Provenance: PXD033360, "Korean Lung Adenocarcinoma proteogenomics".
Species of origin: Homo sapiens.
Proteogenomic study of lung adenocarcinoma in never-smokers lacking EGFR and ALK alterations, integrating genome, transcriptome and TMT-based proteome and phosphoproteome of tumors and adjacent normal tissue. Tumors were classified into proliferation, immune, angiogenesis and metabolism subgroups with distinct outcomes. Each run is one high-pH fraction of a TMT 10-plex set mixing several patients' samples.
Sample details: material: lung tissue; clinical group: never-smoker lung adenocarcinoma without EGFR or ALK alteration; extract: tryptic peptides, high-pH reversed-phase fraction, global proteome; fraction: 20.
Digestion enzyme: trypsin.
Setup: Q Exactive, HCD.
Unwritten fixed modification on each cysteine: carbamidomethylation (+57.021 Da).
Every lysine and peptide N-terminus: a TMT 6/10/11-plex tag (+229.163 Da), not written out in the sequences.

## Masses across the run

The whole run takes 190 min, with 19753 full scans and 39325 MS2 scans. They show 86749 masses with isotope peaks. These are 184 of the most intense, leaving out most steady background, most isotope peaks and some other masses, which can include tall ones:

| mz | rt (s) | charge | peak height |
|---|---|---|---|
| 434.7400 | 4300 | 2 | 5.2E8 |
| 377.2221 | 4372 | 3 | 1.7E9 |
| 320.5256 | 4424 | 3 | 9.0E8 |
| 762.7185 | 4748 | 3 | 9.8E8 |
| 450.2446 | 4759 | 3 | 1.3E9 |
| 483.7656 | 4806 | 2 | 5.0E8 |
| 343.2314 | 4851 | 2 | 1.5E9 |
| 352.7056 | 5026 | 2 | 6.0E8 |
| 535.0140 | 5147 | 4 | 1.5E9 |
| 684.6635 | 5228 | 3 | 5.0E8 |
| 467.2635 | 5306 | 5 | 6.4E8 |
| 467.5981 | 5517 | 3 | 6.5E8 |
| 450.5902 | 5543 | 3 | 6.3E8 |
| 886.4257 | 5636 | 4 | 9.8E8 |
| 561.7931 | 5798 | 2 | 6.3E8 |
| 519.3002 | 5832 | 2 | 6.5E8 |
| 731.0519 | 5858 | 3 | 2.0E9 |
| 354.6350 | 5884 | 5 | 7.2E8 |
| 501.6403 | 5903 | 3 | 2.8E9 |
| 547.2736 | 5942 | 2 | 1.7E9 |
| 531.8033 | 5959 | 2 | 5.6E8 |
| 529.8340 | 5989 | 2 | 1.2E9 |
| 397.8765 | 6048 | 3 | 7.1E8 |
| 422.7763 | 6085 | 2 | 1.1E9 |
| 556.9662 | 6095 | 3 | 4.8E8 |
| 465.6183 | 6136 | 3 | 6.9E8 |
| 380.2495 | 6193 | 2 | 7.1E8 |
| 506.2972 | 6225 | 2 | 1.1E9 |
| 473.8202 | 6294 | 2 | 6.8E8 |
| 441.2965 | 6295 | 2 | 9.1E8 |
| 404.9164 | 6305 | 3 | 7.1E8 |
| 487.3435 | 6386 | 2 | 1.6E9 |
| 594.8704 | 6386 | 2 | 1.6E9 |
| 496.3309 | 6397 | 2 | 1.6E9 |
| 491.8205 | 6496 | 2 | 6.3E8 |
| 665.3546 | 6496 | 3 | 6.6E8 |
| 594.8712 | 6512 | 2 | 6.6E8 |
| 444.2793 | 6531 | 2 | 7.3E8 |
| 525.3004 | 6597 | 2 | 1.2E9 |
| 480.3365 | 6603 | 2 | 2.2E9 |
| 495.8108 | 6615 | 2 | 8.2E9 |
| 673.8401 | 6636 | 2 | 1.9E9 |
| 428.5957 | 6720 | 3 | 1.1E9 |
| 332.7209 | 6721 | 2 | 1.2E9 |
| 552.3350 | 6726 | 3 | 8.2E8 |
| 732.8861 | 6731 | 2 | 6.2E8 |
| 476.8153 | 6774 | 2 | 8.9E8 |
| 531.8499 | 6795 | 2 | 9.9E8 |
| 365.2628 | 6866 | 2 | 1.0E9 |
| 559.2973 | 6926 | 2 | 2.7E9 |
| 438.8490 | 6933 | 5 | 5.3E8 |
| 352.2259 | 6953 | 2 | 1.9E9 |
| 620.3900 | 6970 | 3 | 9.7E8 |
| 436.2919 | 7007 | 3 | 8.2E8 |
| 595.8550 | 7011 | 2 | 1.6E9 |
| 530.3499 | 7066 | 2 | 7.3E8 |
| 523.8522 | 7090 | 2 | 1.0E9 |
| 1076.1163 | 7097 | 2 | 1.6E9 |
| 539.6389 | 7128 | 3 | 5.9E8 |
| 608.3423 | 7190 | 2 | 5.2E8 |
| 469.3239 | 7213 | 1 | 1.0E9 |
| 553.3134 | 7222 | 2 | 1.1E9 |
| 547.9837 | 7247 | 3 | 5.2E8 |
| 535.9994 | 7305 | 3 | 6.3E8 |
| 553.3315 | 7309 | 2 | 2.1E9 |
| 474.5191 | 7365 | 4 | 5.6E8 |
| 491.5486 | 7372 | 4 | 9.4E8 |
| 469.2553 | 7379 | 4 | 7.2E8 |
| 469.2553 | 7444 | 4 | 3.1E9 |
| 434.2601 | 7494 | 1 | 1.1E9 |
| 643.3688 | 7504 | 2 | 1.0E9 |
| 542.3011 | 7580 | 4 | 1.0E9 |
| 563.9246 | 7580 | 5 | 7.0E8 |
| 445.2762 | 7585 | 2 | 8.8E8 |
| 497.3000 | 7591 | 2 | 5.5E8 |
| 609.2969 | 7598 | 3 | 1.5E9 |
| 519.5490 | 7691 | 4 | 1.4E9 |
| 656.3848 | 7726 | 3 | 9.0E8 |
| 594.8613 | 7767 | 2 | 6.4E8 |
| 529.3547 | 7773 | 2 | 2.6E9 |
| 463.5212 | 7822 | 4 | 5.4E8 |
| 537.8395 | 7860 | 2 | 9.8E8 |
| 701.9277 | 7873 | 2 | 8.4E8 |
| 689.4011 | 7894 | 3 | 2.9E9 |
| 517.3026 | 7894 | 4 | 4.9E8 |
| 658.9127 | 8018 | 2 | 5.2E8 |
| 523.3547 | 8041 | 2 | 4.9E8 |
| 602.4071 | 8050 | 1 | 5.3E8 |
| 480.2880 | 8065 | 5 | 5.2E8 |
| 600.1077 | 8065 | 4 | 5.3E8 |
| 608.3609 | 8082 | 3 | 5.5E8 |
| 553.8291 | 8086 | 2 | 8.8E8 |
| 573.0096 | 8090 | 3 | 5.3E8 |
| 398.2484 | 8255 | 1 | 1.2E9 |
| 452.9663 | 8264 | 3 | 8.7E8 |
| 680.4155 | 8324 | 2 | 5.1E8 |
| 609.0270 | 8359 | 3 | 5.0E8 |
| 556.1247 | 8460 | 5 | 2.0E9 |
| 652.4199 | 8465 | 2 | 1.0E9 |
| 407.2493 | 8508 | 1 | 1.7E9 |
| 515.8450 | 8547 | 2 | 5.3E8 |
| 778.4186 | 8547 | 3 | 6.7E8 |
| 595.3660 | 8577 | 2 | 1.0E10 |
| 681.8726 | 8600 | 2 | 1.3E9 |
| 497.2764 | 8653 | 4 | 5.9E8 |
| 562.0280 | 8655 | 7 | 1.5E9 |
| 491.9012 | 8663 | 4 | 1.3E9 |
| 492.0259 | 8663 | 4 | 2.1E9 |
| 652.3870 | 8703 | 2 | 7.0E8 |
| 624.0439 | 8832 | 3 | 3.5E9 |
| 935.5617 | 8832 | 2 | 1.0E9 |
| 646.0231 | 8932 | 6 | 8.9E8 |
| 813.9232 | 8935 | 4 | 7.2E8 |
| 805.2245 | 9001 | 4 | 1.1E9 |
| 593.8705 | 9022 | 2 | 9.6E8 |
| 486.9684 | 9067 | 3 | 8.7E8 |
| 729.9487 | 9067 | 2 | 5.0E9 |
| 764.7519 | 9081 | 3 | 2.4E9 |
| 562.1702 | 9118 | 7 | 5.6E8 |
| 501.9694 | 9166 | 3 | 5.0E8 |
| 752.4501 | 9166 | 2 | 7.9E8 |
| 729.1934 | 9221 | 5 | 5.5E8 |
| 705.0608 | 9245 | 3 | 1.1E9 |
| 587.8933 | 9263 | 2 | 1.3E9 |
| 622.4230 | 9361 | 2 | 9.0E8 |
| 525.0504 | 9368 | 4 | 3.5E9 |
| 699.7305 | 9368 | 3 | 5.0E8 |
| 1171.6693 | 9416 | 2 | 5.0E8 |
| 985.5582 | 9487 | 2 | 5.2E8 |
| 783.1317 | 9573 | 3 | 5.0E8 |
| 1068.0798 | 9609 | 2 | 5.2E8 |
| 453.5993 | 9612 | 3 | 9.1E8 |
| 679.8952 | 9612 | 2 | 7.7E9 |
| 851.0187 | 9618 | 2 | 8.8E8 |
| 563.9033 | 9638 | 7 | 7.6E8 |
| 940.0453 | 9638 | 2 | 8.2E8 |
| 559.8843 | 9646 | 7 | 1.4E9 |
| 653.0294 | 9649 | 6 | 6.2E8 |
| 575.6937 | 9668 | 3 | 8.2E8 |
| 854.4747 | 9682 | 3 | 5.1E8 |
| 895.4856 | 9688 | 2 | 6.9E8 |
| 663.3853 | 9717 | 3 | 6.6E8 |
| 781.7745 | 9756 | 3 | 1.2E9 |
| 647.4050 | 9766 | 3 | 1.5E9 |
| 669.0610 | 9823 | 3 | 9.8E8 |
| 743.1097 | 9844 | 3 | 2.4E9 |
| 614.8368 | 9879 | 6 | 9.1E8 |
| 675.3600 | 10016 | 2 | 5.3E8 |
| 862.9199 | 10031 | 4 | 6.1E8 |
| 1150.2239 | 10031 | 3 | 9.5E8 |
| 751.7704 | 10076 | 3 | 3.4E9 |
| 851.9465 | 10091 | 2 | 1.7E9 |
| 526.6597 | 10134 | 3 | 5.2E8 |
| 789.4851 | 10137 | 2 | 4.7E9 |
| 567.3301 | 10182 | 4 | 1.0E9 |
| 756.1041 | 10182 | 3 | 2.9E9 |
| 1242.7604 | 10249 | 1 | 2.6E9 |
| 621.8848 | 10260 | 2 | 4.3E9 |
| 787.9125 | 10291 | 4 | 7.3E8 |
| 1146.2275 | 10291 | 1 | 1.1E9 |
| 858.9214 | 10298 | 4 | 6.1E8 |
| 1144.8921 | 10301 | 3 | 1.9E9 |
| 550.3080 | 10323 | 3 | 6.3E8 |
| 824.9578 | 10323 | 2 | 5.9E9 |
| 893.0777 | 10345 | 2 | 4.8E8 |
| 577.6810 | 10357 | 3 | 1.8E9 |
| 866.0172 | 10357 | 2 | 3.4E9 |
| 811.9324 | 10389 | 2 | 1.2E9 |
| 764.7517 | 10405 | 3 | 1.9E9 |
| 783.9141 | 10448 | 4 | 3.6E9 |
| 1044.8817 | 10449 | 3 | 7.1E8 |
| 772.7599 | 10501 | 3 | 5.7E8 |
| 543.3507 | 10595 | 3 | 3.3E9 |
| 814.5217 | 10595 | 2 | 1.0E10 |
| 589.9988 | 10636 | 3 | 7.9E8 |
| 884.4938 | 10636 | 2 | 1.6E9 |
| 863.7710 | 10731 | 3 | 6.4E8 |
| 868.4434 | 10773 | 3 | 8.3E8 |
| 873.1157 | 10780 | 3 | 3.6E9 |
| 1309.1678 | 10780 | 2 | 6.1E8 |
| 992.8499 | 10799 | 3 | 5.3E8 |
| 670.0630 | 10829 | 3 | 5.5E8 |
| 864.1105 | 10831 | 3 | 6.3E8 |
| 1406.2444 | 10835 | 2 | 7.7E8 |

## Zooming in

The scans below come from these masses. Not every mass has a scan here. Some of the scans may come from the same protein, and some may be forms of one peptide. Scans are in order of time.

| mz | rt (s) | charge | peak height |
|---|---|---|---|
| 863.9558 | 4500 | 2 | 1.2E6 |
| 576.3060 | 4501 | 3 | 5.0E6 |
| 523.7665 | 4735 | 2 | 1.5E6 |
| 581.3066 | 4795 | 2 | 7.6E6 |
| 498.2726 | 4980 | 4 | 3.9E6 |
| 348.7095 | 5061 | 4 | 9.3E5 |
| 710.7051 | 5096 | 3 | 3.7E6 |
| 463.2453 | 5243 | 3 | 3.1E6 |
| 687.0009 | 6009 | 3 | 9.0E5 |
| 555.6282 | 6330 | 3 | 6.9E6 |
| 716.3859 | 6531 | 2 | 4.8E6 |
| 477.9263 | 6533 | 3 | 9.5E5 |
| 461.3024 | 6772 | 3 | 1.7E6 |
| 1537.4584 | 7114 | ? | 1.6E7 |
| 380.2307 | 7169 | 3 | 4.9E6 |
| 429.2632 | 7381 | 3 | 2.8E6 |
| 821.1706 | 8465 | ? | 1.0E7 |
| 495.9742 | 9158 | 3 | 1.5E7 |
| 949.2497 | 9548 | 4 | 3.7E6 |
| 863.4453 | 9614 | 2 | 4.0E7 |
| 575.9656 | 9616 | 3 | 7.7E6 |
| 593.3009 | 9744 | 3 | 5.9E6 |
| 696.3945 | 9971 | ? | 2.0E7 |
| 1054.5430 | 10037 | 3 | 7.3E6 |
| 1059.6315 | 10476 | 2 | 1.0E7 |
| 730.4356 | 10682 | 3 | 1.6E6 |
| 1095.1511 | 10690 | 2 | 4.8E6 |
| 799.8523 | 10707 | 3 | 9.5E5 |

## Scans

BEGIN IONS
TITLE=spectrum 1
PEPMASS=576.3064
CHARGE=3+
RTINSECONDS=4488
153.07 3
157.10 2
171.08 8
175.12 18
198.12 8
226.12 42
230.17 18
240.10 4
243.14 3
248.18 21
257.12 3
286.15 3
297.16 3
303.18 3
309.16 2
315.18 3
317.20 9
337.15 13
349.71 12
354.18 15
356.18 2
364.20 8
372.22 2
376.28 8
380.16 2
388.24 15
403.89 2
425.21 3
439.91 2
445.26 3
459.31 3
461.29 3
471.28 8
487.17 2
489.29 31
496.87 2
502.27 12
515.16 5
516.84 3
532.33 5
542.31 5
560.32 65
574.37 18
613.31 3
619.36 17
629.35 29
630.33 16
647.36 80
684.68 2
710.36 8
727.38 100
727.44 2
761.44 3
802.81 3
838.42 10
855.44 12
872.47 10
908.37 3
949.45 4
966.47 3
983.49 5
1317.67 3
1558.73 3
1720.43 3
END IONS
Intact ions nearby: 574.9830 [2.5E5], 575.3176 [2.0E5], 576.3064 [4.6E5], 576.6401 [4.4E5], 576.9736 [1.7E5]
Match: SATASPQQPQAQQR (near certain, 99%)
Fragment matches: y6 = 727.38, b5 = 647.36, b4 = 560.32, internal PQ = 226.12, b3 = 489.29, b5-H2O = 629.35, y1 = 175.12, whole tag = 230.17, a5 = 619.36, y5 = 630.33, internal PQQ = 354.18, b2 = 388.24, y4 = 502.27, y7 = 855.44, y7-NH3 = 838.42, b7 = 872.47, b1 = 317.20, y6^2+ = 364.20, b3-H2O = 471.28, y6-NH3 = 710.36, internal PQ-CO = 198.12, a4 = 532.33, b4-H2O = 542.31, y8 = 983.49, internal QQ = 257.12, a3 = 461.29, y5-NH3 = 613.31, y2 = 303.18, internal QPQA = 425.21, y8-NH3 = 966.47, internal PQA = 297.16, y2-NH3 = 286.15

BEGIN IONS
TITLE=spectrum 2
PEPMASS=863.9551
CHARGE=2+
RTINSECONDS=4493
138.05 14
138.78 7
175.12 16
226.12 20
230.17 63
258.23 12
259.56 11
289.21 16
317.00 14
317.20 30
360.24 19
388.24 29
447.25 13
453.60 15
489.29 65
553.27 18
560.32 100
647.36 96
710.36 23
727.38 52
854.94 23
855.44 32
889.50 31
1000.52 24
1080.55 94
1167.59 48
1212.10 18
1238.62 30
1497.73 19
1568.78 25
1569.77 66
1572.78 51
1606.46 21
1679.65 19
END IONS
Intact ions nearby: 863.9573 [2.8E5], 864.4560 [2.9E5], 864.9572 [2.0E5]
Same neutral mass as scan 1, in a different charge state and at about the same time. Shared peaks include scan 1's b1, b2, b3, b4, b5, y1, y6 and y7.
Match: SATASPQQPQAQQR (near certain, 99%)
Fragment matches: b4 = 560.32, b5 = 647.36, y9 = 1080.55, b3 = 489.29, whole tag = 230.17, y6 = 727.38, y10 = 1167.59, y7 = 855.44, y11 = 1238.62, b1 = 317.20, b2 = 388.24, b8 = 1000.52, y6-NH3 = 710.36, p-H2O^2+ = 854.94, internal PQ = 226.12, a2 = 360.24, internal PQAQQ = 553.27, y1 = 175.12, a1 = 289.21

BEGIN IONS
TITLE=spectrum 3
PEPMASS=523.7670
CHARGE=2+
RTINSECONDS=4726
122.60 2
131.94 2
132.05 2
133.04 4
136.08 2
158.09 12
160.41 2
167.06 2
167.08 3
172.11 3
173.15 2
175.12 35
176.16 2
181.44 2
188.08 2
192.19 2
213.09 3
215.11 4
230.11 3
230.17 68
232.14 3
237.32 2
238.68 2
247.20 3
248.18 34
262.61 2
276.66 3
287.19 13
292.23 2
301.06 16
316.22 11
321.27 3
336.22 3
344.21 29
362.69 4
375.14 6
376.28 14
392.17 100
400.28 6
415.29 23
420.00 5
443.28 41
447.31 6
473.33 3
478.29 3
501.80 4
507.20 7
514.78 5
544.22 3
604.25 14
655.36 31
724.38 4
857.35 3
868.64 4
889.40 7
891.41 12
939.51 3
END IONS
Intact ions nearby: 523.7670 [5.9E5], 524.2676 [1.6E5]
Match: NVPN[Deamidated]CGR (near certain, 99%)
Fragment matches: y3 = 392.17, whole tag = 230.17, b2 = 443.28, y1 = 175.12, b4 = 655.36, b1 = 344.21, a2 = 415.29, y5 = 604.25, y1-NH3 = 158.09, a1 = 316.22, y4 = 507.20, y3-NH3 = 375.14, imm(C(cam)) = 133.04, y2-NH3 = 215.11, y2 = 232.14, internal PN[Deamidated] = 213.09

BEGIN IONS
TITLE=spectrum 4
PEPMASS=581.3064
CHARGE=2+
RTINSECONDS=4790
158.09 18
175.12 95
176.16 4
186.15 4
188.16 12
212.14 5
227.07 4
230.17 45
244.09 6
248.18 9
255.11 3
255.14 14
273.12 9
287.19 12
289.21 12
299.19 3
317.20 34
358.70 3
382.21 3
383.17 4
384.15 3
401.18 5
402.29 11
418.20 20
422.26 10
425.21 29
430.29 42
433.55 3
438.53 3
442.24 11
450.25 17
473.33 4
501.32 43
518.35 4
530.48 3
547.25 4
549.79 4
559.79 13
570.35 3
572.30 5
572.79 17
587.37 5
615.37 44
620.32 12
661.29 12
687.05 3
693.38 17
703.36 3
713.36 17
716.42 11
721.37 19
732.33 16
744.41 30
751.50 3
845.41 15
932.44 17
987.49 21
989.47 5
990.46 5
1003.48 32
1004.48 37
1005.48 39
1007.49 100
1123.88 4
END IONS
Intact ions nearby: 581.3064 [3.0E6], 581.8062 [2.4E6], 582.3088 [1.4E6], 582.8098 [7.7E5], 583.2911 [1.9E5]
Match: SLANEQDR (near certain, 99%)
Fragment matches: y1 = 175.12, whole tag = 230.17, b4 = 615.37, b3 = 501.32, b2 = 430.29, b1 = 317.20, b5 = 744.41, b7 = 987.49, y3 = 418.20, y1-NH3 = 158.09, p-NH3^2+ = 572.79, y6 = 732.33, y7 = 845.41, a1 = 289.21, y5 = 661.29, a5 = 716.42, a2 = 402.29, y2-NH3 = 273.12, internal NE = 244.09, y3-NH3 = 401.18, p-H2O^2+ = 572.30, a4 = 587.37, y4 = 547.25, a3 = 473.33

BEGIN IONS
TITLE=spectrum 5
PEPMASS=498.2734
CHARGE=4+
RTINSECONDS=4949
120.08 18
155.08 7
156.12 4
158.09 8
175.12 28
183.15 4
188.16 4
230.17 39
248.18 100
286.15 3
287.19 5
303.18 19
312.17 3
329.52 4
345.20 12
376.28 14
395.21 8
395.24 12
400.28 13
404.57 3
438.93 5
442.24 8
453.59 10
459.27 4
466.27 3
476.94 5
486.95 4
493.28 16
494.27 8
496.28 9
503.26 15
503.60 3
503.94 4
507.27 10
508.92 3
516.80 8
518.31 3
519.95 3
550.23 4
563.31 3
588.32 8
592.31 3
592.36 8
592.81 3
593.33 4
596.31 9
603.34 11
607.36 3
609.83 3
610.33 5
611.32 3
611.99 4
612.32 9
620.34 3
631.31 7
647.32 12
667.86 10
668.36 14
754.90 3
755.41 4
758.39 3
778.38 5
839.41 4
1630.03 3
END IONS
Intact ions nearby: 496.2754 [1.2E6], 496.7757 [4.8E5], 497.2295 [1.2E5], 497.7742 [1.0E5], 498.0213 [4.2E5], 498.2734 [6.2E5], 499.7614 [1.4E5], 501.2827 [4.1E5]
Match: none found

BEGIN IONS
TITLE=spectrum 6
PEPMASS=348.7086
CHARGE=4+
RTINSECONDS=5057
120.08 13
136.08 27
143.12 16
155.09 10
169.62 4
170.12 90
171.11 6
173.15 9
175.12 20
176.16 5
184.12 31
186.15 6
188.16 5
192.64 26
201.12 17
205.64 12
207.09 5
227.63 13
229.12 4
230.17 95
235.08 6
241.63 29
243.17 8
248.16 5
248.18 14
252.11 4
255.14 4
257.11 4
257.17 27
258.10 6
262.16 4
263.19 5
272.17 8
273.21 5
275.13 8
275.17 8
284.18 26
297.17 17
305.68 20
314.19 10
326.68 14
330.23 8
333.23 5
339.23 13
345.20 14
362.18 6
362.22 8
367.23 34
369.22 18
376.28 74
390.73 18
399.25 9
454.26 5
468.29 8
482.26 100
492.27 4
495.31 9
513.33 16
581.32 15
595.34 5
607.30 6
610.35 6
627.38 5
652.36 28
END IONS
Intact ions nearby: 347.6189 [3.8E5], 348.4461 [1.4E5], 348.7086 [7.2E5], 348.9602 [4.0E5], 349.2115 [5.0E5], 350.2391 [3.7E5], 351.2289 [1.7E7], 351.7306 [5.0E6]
Match: HDIGLNHK (near certain, 99%)
Fragment matches: b2 = 482.26, whole tag = 230.17, y1 = 376.28, b1 = 367.23, b1^2+ = 184.12, b2^2+ = 241.63, b4 = 652.36, y2^2+ = 257.17, y3-NH3^2+ = 305.68, y5-NH3^2+ = 390.73, internal DI-CO = 201.12, internal IG-CO = 143.12, y2 = 513.33, b4^2+ = 326.68, a1 = 339.23, y3^2+ = 314.19, y5^2+ = 399.25, y4-NH3^2+ = 362.22, y3-NH3 = 610.35, internal IG = 171.11, y3 = 627.38, a2 = 454.26, b3 = 595.34, internal DI = 229.12, internal NH = 252.11

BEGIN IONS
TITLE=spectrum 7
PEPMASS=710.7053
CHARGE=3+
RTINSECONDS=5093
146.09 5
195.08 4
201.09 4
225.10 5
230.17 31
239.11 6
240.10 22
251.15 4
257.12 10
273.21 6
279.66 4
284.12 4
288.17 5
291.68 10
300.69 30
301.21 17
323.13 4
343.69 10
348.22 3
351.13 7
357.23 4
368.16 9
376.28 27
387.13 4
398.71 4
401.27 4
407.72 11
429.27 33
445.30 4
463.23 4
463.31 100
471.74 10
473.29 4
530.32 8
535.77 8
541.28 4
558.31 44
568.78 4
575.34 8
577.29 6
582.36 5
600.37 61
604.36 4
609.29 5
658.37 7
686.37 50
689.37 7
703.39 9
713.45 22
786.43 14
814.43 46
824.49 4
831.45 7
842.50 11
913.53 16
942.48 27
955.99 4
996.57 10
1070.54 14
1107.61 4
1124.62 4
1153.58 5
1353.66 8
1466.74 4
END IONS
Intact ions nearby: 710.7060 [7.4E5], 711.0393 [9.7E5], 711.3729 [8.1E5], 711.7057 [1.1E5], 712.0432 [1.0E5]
Match: AQEQQQQM[Oxidation]AELHSK (near certain, 99%)
Fragment matches: y2 = 463.31, y3 = 600.37, b4 = 686.37, b5 = 814.43, b3 = 558.31, b2 = 429.27, whole tag = 230.17, y3^2+ = 300.69, y1 = 376.28, b6 = 942.48, y4 = 713.45, b1 = 301.21, y6 = 913.53, b7 = 1070.54, a5 = 786.43, y5 = 842.50, internal QQ = 257.12, y7-CH4SO = 996.57, y3-H2O^2+ = 291.68, a3 = 530.32, b10-CH4SO = 1353.66, p-CH4SO^3+ = 689.37, a4 = 658.37, a1 = 273.21, internal HS = 225.10, y3-H2O = 582.36, b8-CH4SO = 1153.58, y2-H2O = 445.30, internal LH = 251.15, y4^2+ = 357.23, a2 = 401.27, internal AE = 201.09, y5-H2O = 824.49, b3-NH3 = 541.28, y8-CH4SO = 1124.62, b11-CH4SO = 1466.74, y4-H2O^2+ = 348.22

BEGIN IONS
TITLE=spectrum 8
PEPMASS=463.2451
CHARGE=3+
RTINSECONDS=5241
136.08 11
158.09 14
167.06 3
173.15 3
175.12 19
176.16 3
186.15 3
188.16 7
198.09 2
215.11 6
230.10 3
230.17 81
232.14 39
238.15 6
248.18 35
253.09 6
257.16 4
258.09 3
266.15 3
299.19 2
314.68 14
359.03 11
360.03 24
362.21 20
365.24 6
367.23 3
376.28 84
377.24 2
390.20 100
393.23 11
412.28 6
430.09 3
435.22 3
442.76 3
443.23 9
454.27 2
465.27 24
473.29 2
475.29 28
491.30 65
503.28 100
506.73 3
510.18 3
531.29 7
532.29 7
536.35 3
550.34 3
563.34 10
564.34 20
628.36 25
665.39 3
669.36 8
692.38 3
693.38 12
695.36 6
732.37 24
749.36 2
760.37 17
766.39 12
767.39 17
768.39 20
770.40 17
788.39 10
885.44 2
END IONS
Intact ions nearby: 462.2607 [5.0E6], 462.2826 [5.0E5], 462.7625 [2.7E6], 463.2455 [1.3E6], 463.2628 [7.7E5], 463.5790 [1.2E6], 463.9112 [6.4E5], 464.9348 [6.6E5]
Match: CLPCHDK (near certain, 99%)
Fragment matches: b2 = 503.28, b1 = 390.20, y1 = 376.28, whole tag = 230.17, y2 = 491.30, a2 = 475.29, y3 = 628.36, a4 = 732.37, a1 = 362.21, b4 = 760.37, y3^2+ = 314.68, y4 = 788.39, y5^2+ = 443.23, internal HD = 253.09, b6^2+ = 506.73, internal PC = 258.09, internal PC-CO = 230.10, internal PCHD = 510.18, y2-H2O = 473.29, y5 = 885.44

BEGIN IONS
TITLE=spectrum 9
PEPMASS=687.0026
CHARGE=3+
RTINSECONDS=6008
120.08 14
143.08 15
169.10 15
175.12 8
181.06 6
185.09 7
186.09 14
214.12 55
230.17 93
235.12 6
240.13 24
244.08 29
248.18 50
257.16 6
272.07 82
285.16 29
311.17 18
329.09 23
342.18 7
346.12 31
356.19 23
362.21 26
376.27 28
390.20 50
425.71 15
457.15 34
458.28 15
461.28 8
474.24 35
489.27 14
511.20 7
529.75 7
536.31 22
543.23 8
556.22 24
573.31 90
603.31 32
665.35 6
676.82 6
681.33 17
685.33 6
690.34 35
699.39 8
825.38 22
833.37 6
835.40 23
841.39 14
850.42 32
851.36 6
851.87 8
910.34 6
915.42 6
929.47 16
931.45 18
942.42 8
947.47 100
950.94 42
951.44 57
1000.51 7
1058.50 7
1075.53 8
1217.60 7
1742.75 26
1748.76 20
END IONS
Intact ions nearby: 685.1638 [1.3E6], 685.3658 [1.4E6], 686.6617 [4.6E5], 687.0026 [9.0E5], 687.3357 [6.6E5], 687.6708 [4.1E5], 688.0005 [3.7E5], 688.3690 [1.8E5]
Match: CVNSPGSFRCECK (near certain, 99%)
Fragment matches: whole tag = 230.17, b1 = 390.20, b4 = 690.34, b3 = 603.31, y1 = 376.27, a1 = 362.21, y12^2+ = 835.40, y4 = 825.38, y2 = 536.31, b7 = 931.45, p-NH3^3+ = 681.33, imm(F) = 120.08, b2 = 489.27, a2 = 461.28, b9-NH3 = 1217.60, y9^2+ = 685.33, y9-NH3^2+ = 676.82, y3 = 665.35

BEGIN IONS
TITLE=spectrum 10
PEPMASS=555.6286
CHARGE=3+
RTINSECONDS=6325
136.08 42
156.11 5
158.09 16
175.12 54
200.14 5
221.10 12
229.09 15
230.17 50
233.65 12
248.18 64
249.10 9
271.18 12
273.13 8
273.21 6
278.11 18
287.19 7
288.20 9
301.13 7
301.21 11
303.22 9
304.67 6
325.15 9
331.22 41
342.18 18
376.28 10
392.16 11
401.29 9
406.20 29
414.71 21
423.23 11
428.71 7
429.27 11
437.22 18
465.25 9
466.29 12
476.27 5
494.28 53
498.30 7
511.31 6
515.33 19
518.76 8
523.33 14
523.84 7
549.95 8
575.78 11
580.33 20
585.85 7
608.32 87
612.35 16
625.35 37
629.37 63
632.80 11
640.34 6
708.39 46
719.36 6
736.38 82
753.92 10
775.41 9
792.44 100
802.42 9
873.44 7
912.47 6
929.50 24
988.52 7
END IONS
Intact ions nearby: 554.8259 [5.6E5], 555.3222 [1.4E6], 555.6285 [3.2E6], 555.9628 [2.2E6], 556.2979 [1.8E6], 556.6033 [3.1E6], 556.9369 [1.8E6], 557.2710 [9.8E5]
Match: TYNQHYNNLLR (near certain, 99%)
Fragment matches: y6 = 792.44, b3 = 608.32, b4 = 736.38, y5 = 629.37, y1 = 175.12, b2 = 494.28, whole tag = 230.17, a4 = 708.39, imm(Y) = 136.08, b1 = 331.22, y7 = 929.50, a3 = 580.33, y4 = 515.33, internal NNL = 342.18, internal YN = 278.11, b5^2+ = 437.22, y1-NH3 = 158.09, y5-NH3 = 612.35, internal NN = 229.09, a2 = 466.29, y2-NH3 = 271.18, b7^2+ = 575.78, b8^2+ = 632.80, internal YNN = 392.16, y6-NH3 = 775.41, y3 = 401.29, y7^2+ = 465.25, a1 = 303.22, y2 = 288.20, b6^2+ = 518.76, p-NH3^3+ = 549.95, internal HY-CO = 273.13, b5 = 873.44, b5-NH3^2+ = 428.71, internal HY = 301.13, y4-NH3 = 498.30, y7-NH3 = 912.47, b4-NH3 = 719.36, b2-H2O = 476.27

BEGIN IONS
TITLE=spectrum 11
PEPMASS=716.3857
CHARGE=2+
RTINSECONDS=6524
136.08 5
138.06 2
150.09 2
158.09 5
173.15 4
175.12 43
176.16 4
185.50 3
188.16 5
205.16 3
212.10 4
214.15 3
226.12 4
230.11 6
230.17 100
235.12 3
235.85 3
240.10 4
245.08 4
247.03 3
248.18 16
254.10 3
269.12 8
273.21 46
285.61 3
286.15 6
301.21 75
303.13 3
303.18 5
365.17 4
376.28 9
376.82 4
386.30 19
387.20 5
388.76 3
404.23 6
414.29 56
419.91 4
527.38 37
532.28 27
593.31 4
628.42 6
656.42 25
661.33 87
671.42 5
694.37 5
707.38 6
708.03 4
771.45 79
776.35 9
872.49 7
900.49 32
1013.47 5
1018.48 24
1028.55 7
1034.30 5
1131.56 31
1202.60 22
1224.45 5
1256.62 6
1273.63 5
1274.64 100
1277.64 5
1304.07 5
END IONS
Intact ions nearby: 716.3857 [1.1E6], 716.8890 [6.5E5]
Match: AILEDEQTQR (near certain, 99%)
Fragment matches: whole tag = 230.17, y5 = 661.33, b5 = 771.45, b1 = 301.21, b2 = 414.29, a1 = 273.21, y1 = 175.12, b3 = 527.38, b6 = 900.49, y9 = 1131.56, y4 = 532.28, b4 = 656.42, y8 = 1018.48, a2 = 386.30, y6 = 776.35, b7 = 1028.55, a6 = 872.49, p-H2O^2+ = 707.38, a4 = 628.42, internal QT = 230.11, y3 = 404.23, y2-NH3 = 286.15, y3-NH3 = 387.20, y1-NH3 = 158.09, y2 = 303.18, internal ED = 245.08, internal QT-H2O = 212.10

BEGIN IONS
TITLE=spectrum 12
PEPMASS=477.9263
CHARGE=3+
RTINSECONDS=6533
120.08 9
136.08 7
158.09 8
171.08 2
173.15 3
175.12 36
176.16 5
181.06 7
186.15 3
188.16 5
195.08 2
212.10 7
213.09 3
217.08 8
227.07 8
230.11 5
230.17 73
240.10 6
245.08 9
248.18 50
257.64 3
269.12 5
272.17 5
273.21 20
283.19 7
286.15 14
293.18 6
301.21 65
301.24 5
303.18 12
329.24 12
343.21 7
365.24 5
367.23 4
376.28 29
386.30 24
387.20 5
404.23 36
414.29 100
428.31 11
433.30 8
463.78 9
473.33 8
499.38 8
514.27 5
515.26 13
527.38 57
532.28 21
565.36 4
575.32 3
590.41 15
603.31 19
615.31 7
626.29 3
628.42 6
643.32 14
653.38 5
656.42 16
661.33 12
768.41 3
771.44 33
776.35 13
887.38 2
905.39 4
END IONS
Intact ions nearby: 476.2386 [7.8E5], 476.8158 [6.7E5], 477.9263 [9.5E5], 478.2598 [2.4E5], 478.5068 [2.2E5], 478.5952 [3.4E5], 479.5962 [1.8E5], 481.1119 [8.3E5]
The same neutral mass as scan 11, at another charge and at about the same time. Shared peaks include that scan's b4, b5, y1, y2, y3, y4, y5 and y6.
Match: AILEDEQTQR (near certain, 99%)
Fragment matches: b2 = 414.29, whole tag = 230.17, b1 = 301.21, b3 = 527.38, y1 = 175.12, y3 = 404.23, b5 = 771.44, a2 = 386.30, y4 = 532.28, a1 = 273.21, b4 = 656.42, y2-NH3 = 286.15, y5-H2O = 643.32, y4-NH3 = 515.26, y6 = 776.35, y2 = 303.18, y5 = 661.33, internal ED = 245.08, y1-NH3 = 158.09, internal ED-H2O = 227.07, internal ED-CO = 217.08, a3 = 499.38, internal QT-H2O = 212.10, a4 = 628.42, internal QT = 230.11, y4-H2O = 514.27, y3-NH3 = 387.20, y7 = 905.39, y4-H2O^2+ = 257.64, y7-H2O = 887.38

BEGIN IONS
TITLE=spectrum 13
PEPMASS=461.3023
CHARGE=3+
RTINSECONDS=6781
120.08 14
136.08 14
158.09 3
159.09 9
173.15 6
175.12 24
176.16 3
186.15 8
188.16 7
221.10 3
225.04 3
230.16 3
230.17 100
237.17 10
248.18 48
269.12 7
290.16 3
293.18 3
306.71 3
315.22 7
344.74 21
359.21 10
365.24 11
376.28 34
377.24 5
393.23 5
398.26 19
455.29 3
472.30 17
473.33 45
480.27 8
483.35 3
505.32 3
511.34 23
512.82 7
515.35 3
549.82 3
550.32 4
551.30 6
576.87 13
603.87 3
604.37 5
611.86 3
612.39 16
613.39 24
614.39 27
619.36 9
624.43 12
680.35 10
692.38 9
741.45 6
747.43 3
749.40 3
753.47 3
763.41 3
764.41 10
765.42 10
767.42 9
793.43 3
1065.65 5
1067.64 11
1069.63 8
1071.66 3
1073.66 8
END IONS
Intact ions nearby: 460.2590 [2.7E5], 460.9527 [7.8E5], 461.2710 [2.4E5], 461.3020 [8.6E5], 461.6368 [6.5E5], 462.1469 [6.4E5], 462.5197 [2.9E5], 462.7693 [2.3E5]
Match: PALLERPK (near certain, 99%)
Fragment matches: whole tag = 230.17, y2 = 473.33, y1 = 376.28, b3 = 511.34, b2 = 398.26, b4 = 624.43, y2^2+ = 237.17, y3^2+ = 315.22, y4-NH3 = 741.45, b5 = 753.47, b6^2+ = 455.29, y3-NH3^2+ = 306.71, a3 = 483.35

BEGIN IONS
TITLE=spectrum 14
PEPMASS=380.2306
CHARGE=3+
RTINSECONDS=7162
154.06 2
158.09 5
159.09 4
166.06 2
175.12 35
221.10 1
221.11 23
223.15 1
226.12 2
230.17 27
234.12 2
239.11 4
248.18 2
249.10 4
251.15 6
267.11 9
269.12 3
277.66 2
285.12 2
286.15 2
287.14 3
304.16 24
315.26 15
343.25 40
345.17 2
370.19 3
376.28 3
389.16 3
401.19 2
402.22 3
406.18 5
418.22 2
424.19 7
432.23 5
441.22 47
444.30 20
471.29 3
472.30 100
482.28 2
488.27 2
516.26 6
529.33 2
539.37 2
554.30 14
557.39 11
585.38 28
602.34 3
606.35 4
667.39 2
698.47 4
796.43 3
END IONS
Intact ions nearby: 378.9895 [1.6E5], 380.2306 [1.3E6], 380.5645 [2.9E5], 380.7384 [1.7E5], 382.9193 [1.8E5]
Match: LELLHER (near certain, 99%)
Fragment matches: b2 = 472.30, y3 = 441.22, b1 = 343.25, y1 = 175.12, b3 = 585.38, whole tag = 230.17, y2 = 304.16, y3^2+ = 221.11, a2 = 444.30, a1 = 315.26, y4 = 554.30, a3 = 557.39, internal HE = 267.11, y3-NH3 = 424.19, internal LH = 251.15, y1-NH3 = 158.09, internal HE-CO = 239.11, b4 = 698.47, internal HE-H2O = 249.10, y2-NH3 = 287.14, y6 = 796.43, y4^2+ = 277.66, y2-H2O = 286.15, y5 = 667.39, internal LH-CO = 223.15

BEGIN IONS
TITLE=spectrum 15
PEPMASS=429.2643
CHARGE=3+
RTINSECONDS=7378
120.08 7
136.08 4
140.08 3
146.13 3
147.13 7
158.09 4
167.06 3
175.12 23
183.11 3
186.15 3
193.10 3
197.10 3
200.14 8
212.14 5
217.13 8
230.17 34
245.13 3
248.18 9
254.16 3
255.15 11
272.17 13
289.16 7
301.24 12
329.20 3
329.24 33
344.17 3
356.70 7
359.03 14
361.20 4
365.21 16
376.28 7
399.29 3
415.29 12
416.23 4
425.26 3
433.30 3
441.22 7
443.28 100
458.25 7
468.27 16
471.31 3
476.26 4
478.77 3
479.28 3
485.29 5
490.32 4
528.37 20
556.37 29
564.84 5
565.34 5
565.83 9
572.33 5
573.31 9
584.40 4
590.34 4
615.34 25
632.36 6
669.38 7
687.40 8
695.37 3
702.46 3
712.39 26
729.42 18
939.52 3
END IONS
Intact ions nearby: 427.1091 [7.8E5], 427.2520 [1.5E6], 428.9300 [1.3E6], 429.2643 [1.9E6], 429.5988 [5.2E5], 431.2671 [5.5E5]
Match: VNLPFGRPR as its M+1 isotope (near certain, 99%)
Fragment matches: b2 = 443.28, whole tag = 230.17, b1 = 329.24, b3 = 556.37, y6-NH3 = 712.39, y5-NH3 = 615.34, y1 = 175.12, a3 = 528.37, y6 = 729.42, y4-NH3 = 468.27, y6^2+ = 365.21, y2 = 272.17, a1 = 301.24, a2 = 415.29, y2-NH3 = 255.15, internal PF-CO = 217.13, y6-NH3^2+ = 356.70, imm(F) = 120.08, internal PFGR = 458.25, y5 = 632.36, y4 = 485.29, internal FGR = 361.20, y1-NH3 = 158.09, internal PF = 245.13, y8^2+ isotope = 479.28, y8^2+ = 478.77, y2-H2O = 254.16, y8-NH3 = 939.52

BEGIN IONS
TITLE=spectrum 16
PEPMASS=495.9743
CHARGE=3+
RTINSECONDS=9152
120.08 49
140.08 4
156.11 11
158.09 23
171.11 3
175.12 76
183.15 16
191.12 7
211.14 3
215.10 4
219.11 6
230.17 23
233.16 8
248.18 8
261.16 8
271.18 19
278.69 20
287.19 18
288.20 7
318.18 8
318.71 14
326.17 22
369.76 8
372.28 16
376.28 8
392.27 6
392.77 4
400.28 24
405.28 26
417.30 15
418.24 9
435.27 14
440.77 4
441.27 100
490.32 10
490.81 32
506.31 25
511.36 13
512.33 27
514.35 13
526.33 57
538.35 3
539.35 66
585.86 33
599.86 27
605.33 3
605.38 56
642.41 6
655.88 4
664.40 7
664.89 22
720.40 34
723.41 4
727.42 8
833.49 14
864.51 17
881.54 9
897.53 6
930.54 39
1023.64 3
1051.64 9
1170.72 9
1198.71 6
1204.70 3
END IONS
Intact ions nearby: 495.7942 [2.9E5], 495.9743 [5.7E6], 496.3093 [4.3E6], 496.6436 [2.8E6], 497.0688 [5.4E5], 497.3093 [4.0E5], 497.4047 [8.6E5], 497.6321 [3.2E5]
Match: GLRPLDVAFLR (near certain, 99%)
Fragment matches: b6^2+ = 441.27, y1 = 175.12, b3-NH3 = 539.35, b8^2+ = 526.33, y5 = 605.38, imm(F) = 120.08, y8 = 930.54, y6 = 720.40, b7^2+ = 490.81, b9^2+ = 599.86, y4 = 506.31, b2 = 400.28, whole tag = 230.17, y1-NH3 = 158.09, internal PLD = 326.17, b3^2+ = 278.69, y2-NH3 = 271.18, b1 = 287.19, b6-NH3 = 864.51, a2 = 372.28, internal PL-CO = 183.15, b4-NH3^2+ = 318.71, y3 = 435.27, y7 = 833.49, y3-NH3 = 418.24, b6 = 881.54, b8 = 1051.64, a9 = 1170.72, internal FL-CO = 233.16, internal VAF = 318.18, internal FL = 261.16, internal AF-CO = 191.12, y2 = 288.20, internal AF = 219.11, b9 = 1198.71, internal DV = 215.10, internal PL = 211.14, internal VA = 171.11

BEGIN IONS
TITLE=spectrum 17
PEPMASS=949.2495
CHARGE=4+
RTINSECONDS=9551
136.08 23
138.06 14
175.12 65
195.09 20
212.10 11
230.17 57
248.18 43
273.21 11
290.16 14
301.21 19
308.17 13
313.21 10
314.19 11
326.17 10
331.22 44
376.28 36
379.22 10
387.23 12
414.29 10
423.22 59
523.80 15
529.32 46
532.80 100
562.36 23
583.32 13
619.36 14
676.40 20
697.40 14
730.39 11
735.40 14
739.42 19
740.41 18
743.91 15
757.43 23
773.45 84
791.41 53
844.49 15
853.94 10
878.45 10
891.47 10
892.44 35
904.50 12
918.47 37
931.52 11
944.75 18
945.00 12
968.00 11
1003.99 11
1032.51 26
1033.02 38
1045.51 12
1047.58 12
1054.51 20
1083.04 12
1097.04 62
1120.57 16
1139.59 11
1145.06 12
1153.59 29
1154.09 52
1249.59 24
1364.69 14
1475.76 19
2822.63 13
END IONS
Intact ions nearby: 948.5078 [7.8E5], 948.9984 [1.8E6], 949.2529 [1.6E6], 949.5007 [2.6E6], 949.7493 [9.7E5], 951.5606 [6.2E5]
Match: ALDFDISETRTEVEVEELPPIDHGIPITDRR as its M+2 isotope (near certain, 99%)
Fragment matches: y9^2+ = 532.80, y1 = 175.12, b17^2+ = 1097.04, internal PPID = 423.22, whole tag = 230.17, b5 = 791.41, b18^2+ isotope = 1154.09, b3 = 529.32, y2 = 331.22, b16^2+ isotope = 1033.02, b14^2+ = 918.47, b18^2+ = 1153.59, b16^2+ = 1032.51, y6 = 757.43, internal HG = 195.09, b1 = 301.21, y6-H2O = 739.42, y6-NH3 = 740.41, b8 = 1120.57, y9-H2O^2+ = 523.80, y13^2+ = 743.91, b22^2+ = 1364.69, y13-NH3^2+ = 735.40, internal HGI = 308.17, internal PITDR = 583.32, b18-NH3^2+ = 1145.06, b6 = 904.50, y9-NH3 = 1047.58, y2-NH3 = 314.19, a1 = 273.21, b15^2+ = 968.00, y2-H2O = 313.21, b2 = 414.29, b13^2+ = 853.94, y6^2+ = 379.22, internal PID = 326.17, y23^3+ = 891.47

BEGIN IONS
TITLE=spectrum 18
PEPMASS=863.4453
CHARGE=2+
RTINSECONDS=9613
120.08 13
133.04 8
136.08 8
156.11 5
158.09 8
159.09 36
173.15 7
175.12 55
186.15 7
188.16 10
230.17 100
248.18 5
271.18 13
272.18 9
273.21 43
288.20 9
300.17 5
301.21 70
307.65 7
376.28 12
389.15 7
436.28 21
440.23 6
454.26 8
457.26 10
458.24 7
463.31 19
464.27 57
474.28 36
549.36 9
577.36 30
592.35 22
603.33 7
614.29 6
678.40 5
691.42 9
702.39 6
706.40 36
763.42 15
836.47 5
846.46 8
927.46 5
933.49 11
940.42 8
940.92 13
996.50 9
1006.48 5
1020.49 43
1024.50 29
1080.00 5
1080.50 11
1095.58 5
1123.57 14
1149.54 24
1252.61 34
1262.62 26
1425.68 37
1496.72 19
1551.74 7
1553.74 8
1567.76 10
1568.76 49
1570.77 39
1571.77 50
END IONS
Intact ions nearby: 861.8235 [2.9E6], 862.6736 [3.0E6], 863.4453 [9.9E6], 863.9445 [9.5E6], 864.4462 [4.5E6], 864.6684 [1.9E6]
Match: AYLEGTCVEWLR (near certain, 99%)
Fragment matches: whole tag = 230.17, b1 = 301.21, b2 = 464.27, y1 = 175.12, a1 = 273.21, y8 = 1020.49, y11 = 1425.68, b4 = 706.40, y3 = 474.28, imm(W) = 159.09, b9 = 1252.61, b3 = 577.36, b7 = 1024.50, y10 = 1262.62, y9 = 1149.54, a2 = 436.28, b5 = 763.42, b8 = 1123.57, y2-NH3 = 271.18, y3-NH3 = 457.26, a3 = 549.36, internal WL-CO = 272.18, a7 = 996.50, y2 = 288.20, b6-H2O = 846.46, imm(C(cam)) = 133.04, y1-NH3 = 158.09, imm(Y) = 136.08, y4 = 603.33, internal CVE = 389.15, y5 = 702.39, internal WL = 300.17, a4 = 678.40, b7-H2O = 1006.48

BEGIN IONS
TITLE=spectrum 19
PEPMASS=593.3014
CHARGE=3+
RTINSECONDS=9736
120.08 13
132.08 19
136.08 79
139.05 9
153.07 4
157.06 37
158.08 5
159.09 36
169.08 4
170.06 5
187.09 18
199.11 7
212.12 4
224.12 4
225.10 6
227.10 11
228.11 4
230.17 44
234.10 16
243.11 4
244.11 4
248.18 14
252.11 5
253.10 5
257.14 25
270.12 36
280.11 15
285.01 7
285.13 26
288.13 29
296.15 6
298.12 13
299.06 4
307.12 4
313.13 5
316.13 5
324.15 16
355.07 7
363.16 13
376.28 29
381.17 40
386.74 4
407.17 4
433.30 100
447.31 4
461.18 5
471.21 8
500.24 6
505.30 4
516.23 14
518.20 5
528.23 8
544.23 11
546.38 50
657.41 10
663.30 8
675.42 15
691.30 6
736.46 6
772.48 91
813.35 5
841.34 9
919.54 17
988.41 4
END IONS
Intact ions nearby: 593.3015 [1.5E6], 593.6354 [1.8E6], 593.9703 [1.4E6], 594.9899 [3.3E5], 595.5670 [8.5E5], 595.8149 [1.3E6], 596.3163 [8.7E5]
Match: unknown

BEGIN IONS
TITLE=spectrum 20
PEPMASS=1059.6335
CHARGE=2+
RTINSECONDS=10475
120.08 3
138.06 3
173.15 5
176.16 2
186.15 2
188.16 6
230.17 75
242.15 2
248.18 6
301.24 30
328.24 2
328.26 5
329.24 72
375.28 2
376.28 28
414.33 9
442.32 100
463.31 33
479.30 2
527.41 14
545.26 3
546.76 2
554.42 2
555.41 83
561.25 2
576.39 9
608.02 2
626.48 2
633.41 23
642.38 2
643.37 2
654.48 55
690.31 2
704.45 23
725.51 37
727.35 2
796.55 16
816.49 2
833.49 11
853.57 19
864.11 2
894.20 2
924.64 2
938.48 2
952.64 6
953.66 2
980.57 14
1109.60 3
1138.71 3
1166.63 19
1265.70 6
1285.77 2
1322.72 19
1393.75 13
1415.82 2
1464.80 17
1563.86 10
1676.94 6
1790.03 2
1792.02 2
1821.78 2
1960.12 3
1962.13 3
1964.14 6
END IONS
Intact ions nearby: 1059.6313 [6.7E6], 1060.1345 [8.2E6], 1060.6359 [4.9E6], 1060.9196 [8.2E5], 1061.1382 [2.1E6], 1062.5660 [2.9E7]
Match: VLIVAAGVGEFEAGISK (near certain, 99%)
Fragment matches: b2 = 442.32, b3 = 555.41, whole tag = 230.17, b1 = 329.24, b4 = 654.48, b5 = 725.51, y2 = 463.31, a1 = 301.24, y1 = 376.28, y5 = 704.45, y4 = 633.41, y11 = 1322.72, y9 = 1166.63, b7 = 853.57, y13 = 1464.80, b6 = 796.55, a3 = 527.41, y7 = 980.57, y12 = 1393.75, y6 = 833.49, y14 = 1563.86, a2 = 414.33, y3 = 576.39, b8 = 952.64, y10 = 1265.70, y15 = 1676.94, b10 = 1138.71, imm(F) = 120.08, y8 = 1109.60, y16 = 1790.03, a8 = 924.64, a4 = 626.48, b11 = 1285.77, internal VAA = 242.15

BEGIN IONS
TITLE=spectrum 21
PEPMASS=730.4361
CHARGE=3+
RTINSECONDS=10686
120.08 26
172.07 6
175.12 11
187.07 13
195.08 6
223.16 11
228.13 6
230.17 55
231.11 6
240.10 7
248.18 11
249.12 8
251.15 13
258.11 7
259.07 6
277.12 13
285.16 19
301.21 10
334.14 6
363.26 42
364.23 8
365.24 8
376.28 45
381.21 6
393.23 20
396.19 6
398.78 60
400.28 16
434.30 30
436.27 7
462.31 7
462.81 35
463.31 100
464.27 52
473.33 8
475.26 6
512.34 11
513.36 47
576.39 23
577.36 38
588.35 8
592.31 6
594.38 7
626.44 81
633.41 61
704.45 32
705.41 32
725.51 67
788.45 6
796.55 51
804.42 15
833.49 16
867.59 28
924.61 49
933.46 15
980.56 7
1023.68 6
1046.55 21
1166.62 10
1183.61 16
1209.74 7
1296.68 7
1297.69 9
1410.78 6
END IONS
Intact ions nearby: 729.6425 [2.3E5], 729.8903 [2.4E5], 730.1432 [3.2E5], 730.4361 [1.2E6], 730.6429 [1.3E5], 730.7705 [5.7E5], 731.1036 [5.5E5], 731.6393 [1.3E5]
Relative to scan 20, the neutral mass is about 71.03 Da heavier. Recurring here: scan 20's y1, y2, y3, y4, y5, y6, y7 and y9. Moved by the same mass: scan 20's b1 to 400.28 (b2 here), b2 to 513.36 (b3 here), b3 to 626.44 (b4 here), b4 to 725.51 (b5 here), b5 to 796.55 (b6 here).
Match: AVLIVAAGVGEFEAGISK (near certain, 99%)
Fragment matches: y2 = 463.31, b4 = 626.44, b5 = 725.51, y4 = 633.41, whole tag = 230.17, b6 = 796.55, b8 = 924.61, b3 = 513.36, y1 = 376.28, y5 = 704.45, b7 = 867.59, imm(F) = 120.08, y3 = 576.39, internal AGVG = 285.16, y6 = 833.49, b2 = 400.28, internal EF = 277.12, internal GE = 187.07, y2-H2O^2+ = 223.16, y9 = 1166.62, b1 = 301.21, internal EF-CO = 249.12, b11 = 1209.74, y7 = 980.56, internal EAG-H2O = 240.10, internal EAG = 258.11, b9 = 1023.68, internal AGV = 228.13, internal GEF = 334.14

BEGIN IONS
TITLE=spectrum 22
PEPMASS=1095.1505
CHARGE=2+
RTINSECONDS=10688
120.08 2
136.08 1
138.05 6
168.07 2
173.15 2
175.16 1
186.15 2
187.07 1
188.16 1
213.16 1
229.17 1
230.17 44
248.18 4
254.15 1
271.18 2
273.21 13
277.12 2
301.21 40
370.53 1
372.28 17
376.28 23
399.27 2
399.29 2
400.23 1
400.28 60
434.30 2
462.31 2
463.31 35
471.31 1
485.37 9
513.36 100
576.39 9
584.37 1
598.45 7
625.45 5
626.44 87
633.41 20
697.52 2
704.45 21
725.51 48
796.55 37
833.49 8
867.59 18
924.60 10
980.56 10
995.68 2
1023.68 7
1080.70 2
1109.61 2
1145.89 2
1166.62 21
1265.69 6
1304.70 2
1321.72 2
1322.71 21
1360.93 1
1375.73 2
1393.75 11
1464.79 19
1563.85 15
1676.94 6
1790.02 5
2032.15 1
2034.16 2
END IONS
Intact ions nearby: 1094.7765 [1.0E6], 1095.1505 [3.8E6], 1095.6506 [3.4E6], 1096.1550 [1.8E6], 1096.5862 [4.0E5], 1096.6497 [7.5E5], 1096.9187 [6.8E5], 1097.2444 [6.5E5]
The same neutral mass as scan 21, in a different charge state and at about the same time. The peaks in common include scan 21's y1, y2, y3, y4, y5, y6, y7 and y9.
Match: AVLIVAAGVGEFEAGISK (near certain, 99%)
Fragment matches: b3 = 513.36, b4 = 626.44, b2 = 400.28, b5 = 725.51, whole tag = 230.17, b1 = 301.21, b6 = 796.55, y2 = 463.31, y1 = 376.28, y11 = 1322.71, y9 = 1166.62, y5 = 704.45, y4 = 633.41, y13 = 1464.79, b7 = 867.59, a2 = 372.28, y14 = 1563.85, a1 = 273.21, y12 = 1393.75, b8 = 924.60, y7 = 980.56, y3 = 576.39, a3 = 485.37, y6 = 833.49, b9 = 1023.68, a4 = 598.45, y15 = 1676.94, y10 = 1265.69, y16 = 1790.02, b10 = 1080.70, y8 = 1109.61, a9 = 995.68, a5 = 697.52, y11-H2O = 1304.70, imm(F) = 120.08, internal EF = 277.12, internal VL = 213.16, internal GE = 187.07

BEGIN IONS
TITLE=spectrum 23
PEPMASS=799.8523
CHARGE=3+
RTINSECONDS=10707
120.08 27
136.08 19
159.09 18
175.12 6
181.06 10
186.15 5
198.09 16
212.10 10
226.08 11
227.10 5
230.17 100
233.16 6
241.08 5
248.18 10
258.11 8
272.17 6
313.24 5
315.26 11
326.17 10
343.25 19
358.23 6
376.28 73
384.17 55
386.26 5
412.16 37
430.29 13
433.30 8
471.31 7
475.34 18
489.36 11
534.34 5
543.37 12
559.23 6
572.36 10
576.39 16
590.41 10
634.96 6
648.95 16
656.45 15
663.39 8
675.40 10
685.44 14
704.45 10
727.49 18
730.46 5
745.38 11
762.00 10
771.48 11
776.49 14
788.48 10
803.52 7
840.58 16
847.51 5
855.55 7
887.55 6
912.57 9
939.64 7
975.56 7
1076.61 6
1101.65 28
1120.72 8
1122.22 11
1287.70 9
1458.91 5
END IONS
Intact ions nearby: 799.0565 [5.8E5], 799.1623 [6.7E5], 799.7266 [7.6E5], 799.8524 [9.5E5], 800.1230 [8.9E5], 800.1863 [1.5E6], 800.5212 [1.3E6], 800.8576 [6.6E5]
Match: LSLLALVKPEVWTLK (near certain, 99%)
Fragment matches: whole tag = 230.17, y1 = 376.28, y7 = 1101.65, b1 = 343.25, b5 = 727.49, imm(W) = 159.09, b8^2+ = 648.95, b6 = 840.58, b4 = 656.45, y4 = 776.49, b2 = 430.29, b3 = 543.37, y2 = 489.36, a1 = 315.26, b10^2+ = 762.00, internal PEV = 326.17, y3 = 590.41, b7 = 939.64, y8 = 1458.91

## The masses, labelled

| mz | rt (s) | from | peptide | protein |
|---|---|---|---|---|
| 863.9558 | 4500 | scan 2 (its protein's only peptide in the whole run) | SATASPQQPQAQQR | SORBS1 (or a close relative) (rests on one peptide) |
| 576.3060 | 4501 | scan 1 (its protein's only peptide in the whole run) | SATASPQQPQAQQR | SORBS1 (or a close relative) (rests on one peptide) |
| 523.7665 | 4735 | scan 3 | NVPN[Deamidated]CGR | FBLN1 |
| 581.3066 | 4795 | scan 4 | SLANEQDR | FBLN1 |
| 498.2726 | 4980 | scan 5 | not assigned | - |
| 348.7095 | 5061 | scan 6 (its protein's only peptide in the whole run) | HDIGLNHK | NDRG3 (rests on one peptide) |
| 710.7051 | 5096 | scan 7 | AQEQQQQM[Oxidation]AELHSK | RRBP1 |
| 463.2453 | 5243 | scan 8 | CLPCHDK | LIMS1 (or a close relative) |
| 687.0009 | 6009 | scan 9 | CVNSPGSFRCECK | FBLN1 |
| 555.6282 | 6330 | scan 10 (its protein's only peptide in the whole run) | TYNQHYNNLLR | STING1 (rests on one peptide) |
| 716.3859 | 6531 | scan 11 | AILEDEQTQR | RRBP1 |
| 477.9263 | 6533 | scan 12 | AILEDEQTQR | RRBP1 |
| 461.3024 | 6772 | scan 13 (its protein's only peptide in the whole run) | PALLERPK | GPS2 (rests on one peptide) |
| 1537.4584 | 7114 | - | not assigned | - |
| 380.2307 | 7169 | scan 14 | LELLHER | CCDC88A |
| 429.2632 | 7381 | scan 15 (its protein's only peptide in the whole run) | VNLPFGRPR as its M+1 isotope | ENPP3 (rests on one peptide) |
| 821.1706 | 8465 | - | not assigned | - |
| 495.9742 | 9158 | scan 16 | GLRPLDVAFLR | SEPTIN1 |
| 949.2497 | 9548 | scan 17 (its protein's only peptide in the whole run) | ALDFDISETRTEVEVEELPPIDHGIPITDRR as its M+2 isotope | IMPACT (rests on one peptide) |
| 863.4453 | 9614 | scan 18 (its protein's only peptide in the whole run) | AYLEGTCVEWLR | HLA-C (rests on one peptide) |
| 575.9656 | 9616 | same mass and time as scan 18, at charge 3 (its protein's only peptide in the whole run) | AYLEGTCVEWLR | HLA-C (rests on one peptide) |
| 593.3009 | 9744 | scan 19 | not assigned | - |
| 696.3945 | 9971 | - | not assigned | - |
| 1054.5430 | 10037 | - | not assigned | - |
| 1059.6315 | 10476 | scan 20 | VLIVAAGVGEFEAGISK | EEF1A1 (or a close relative) |
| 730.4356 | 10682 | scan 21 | AVLIVAAGVGEFEAGISK | EEF1A1 (or a close relative) |
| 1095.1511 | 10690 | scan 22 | AVLIVAAGVGEFEAGISK | EEF1A1 (or a close relative) |
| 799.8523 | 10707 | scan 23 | LSLLALVKPEVWTLK | PSME2 |

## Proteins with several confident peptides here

- Scans 3, 4 and 9: 3 peptides of Fibulin-1 (FBLN1, P23142). These scans cover residues 83-90, 337-343 and 373-385 of its 703 residues.
- Scans 7, 11 and 12: 2 peptides of Ribosome-binding protein 1 (RRBP1, Q9P2E9). These scans cover residues 908-921 and 1299-1308 of its 1410 residues.
- Scans 20, 21 and 22: 2 peptides of Elongation factor 1-alpha 1 (EEF1A1, P68104). These scans cover residues 112-129 of its 462 residues. Each could also come from a close relative.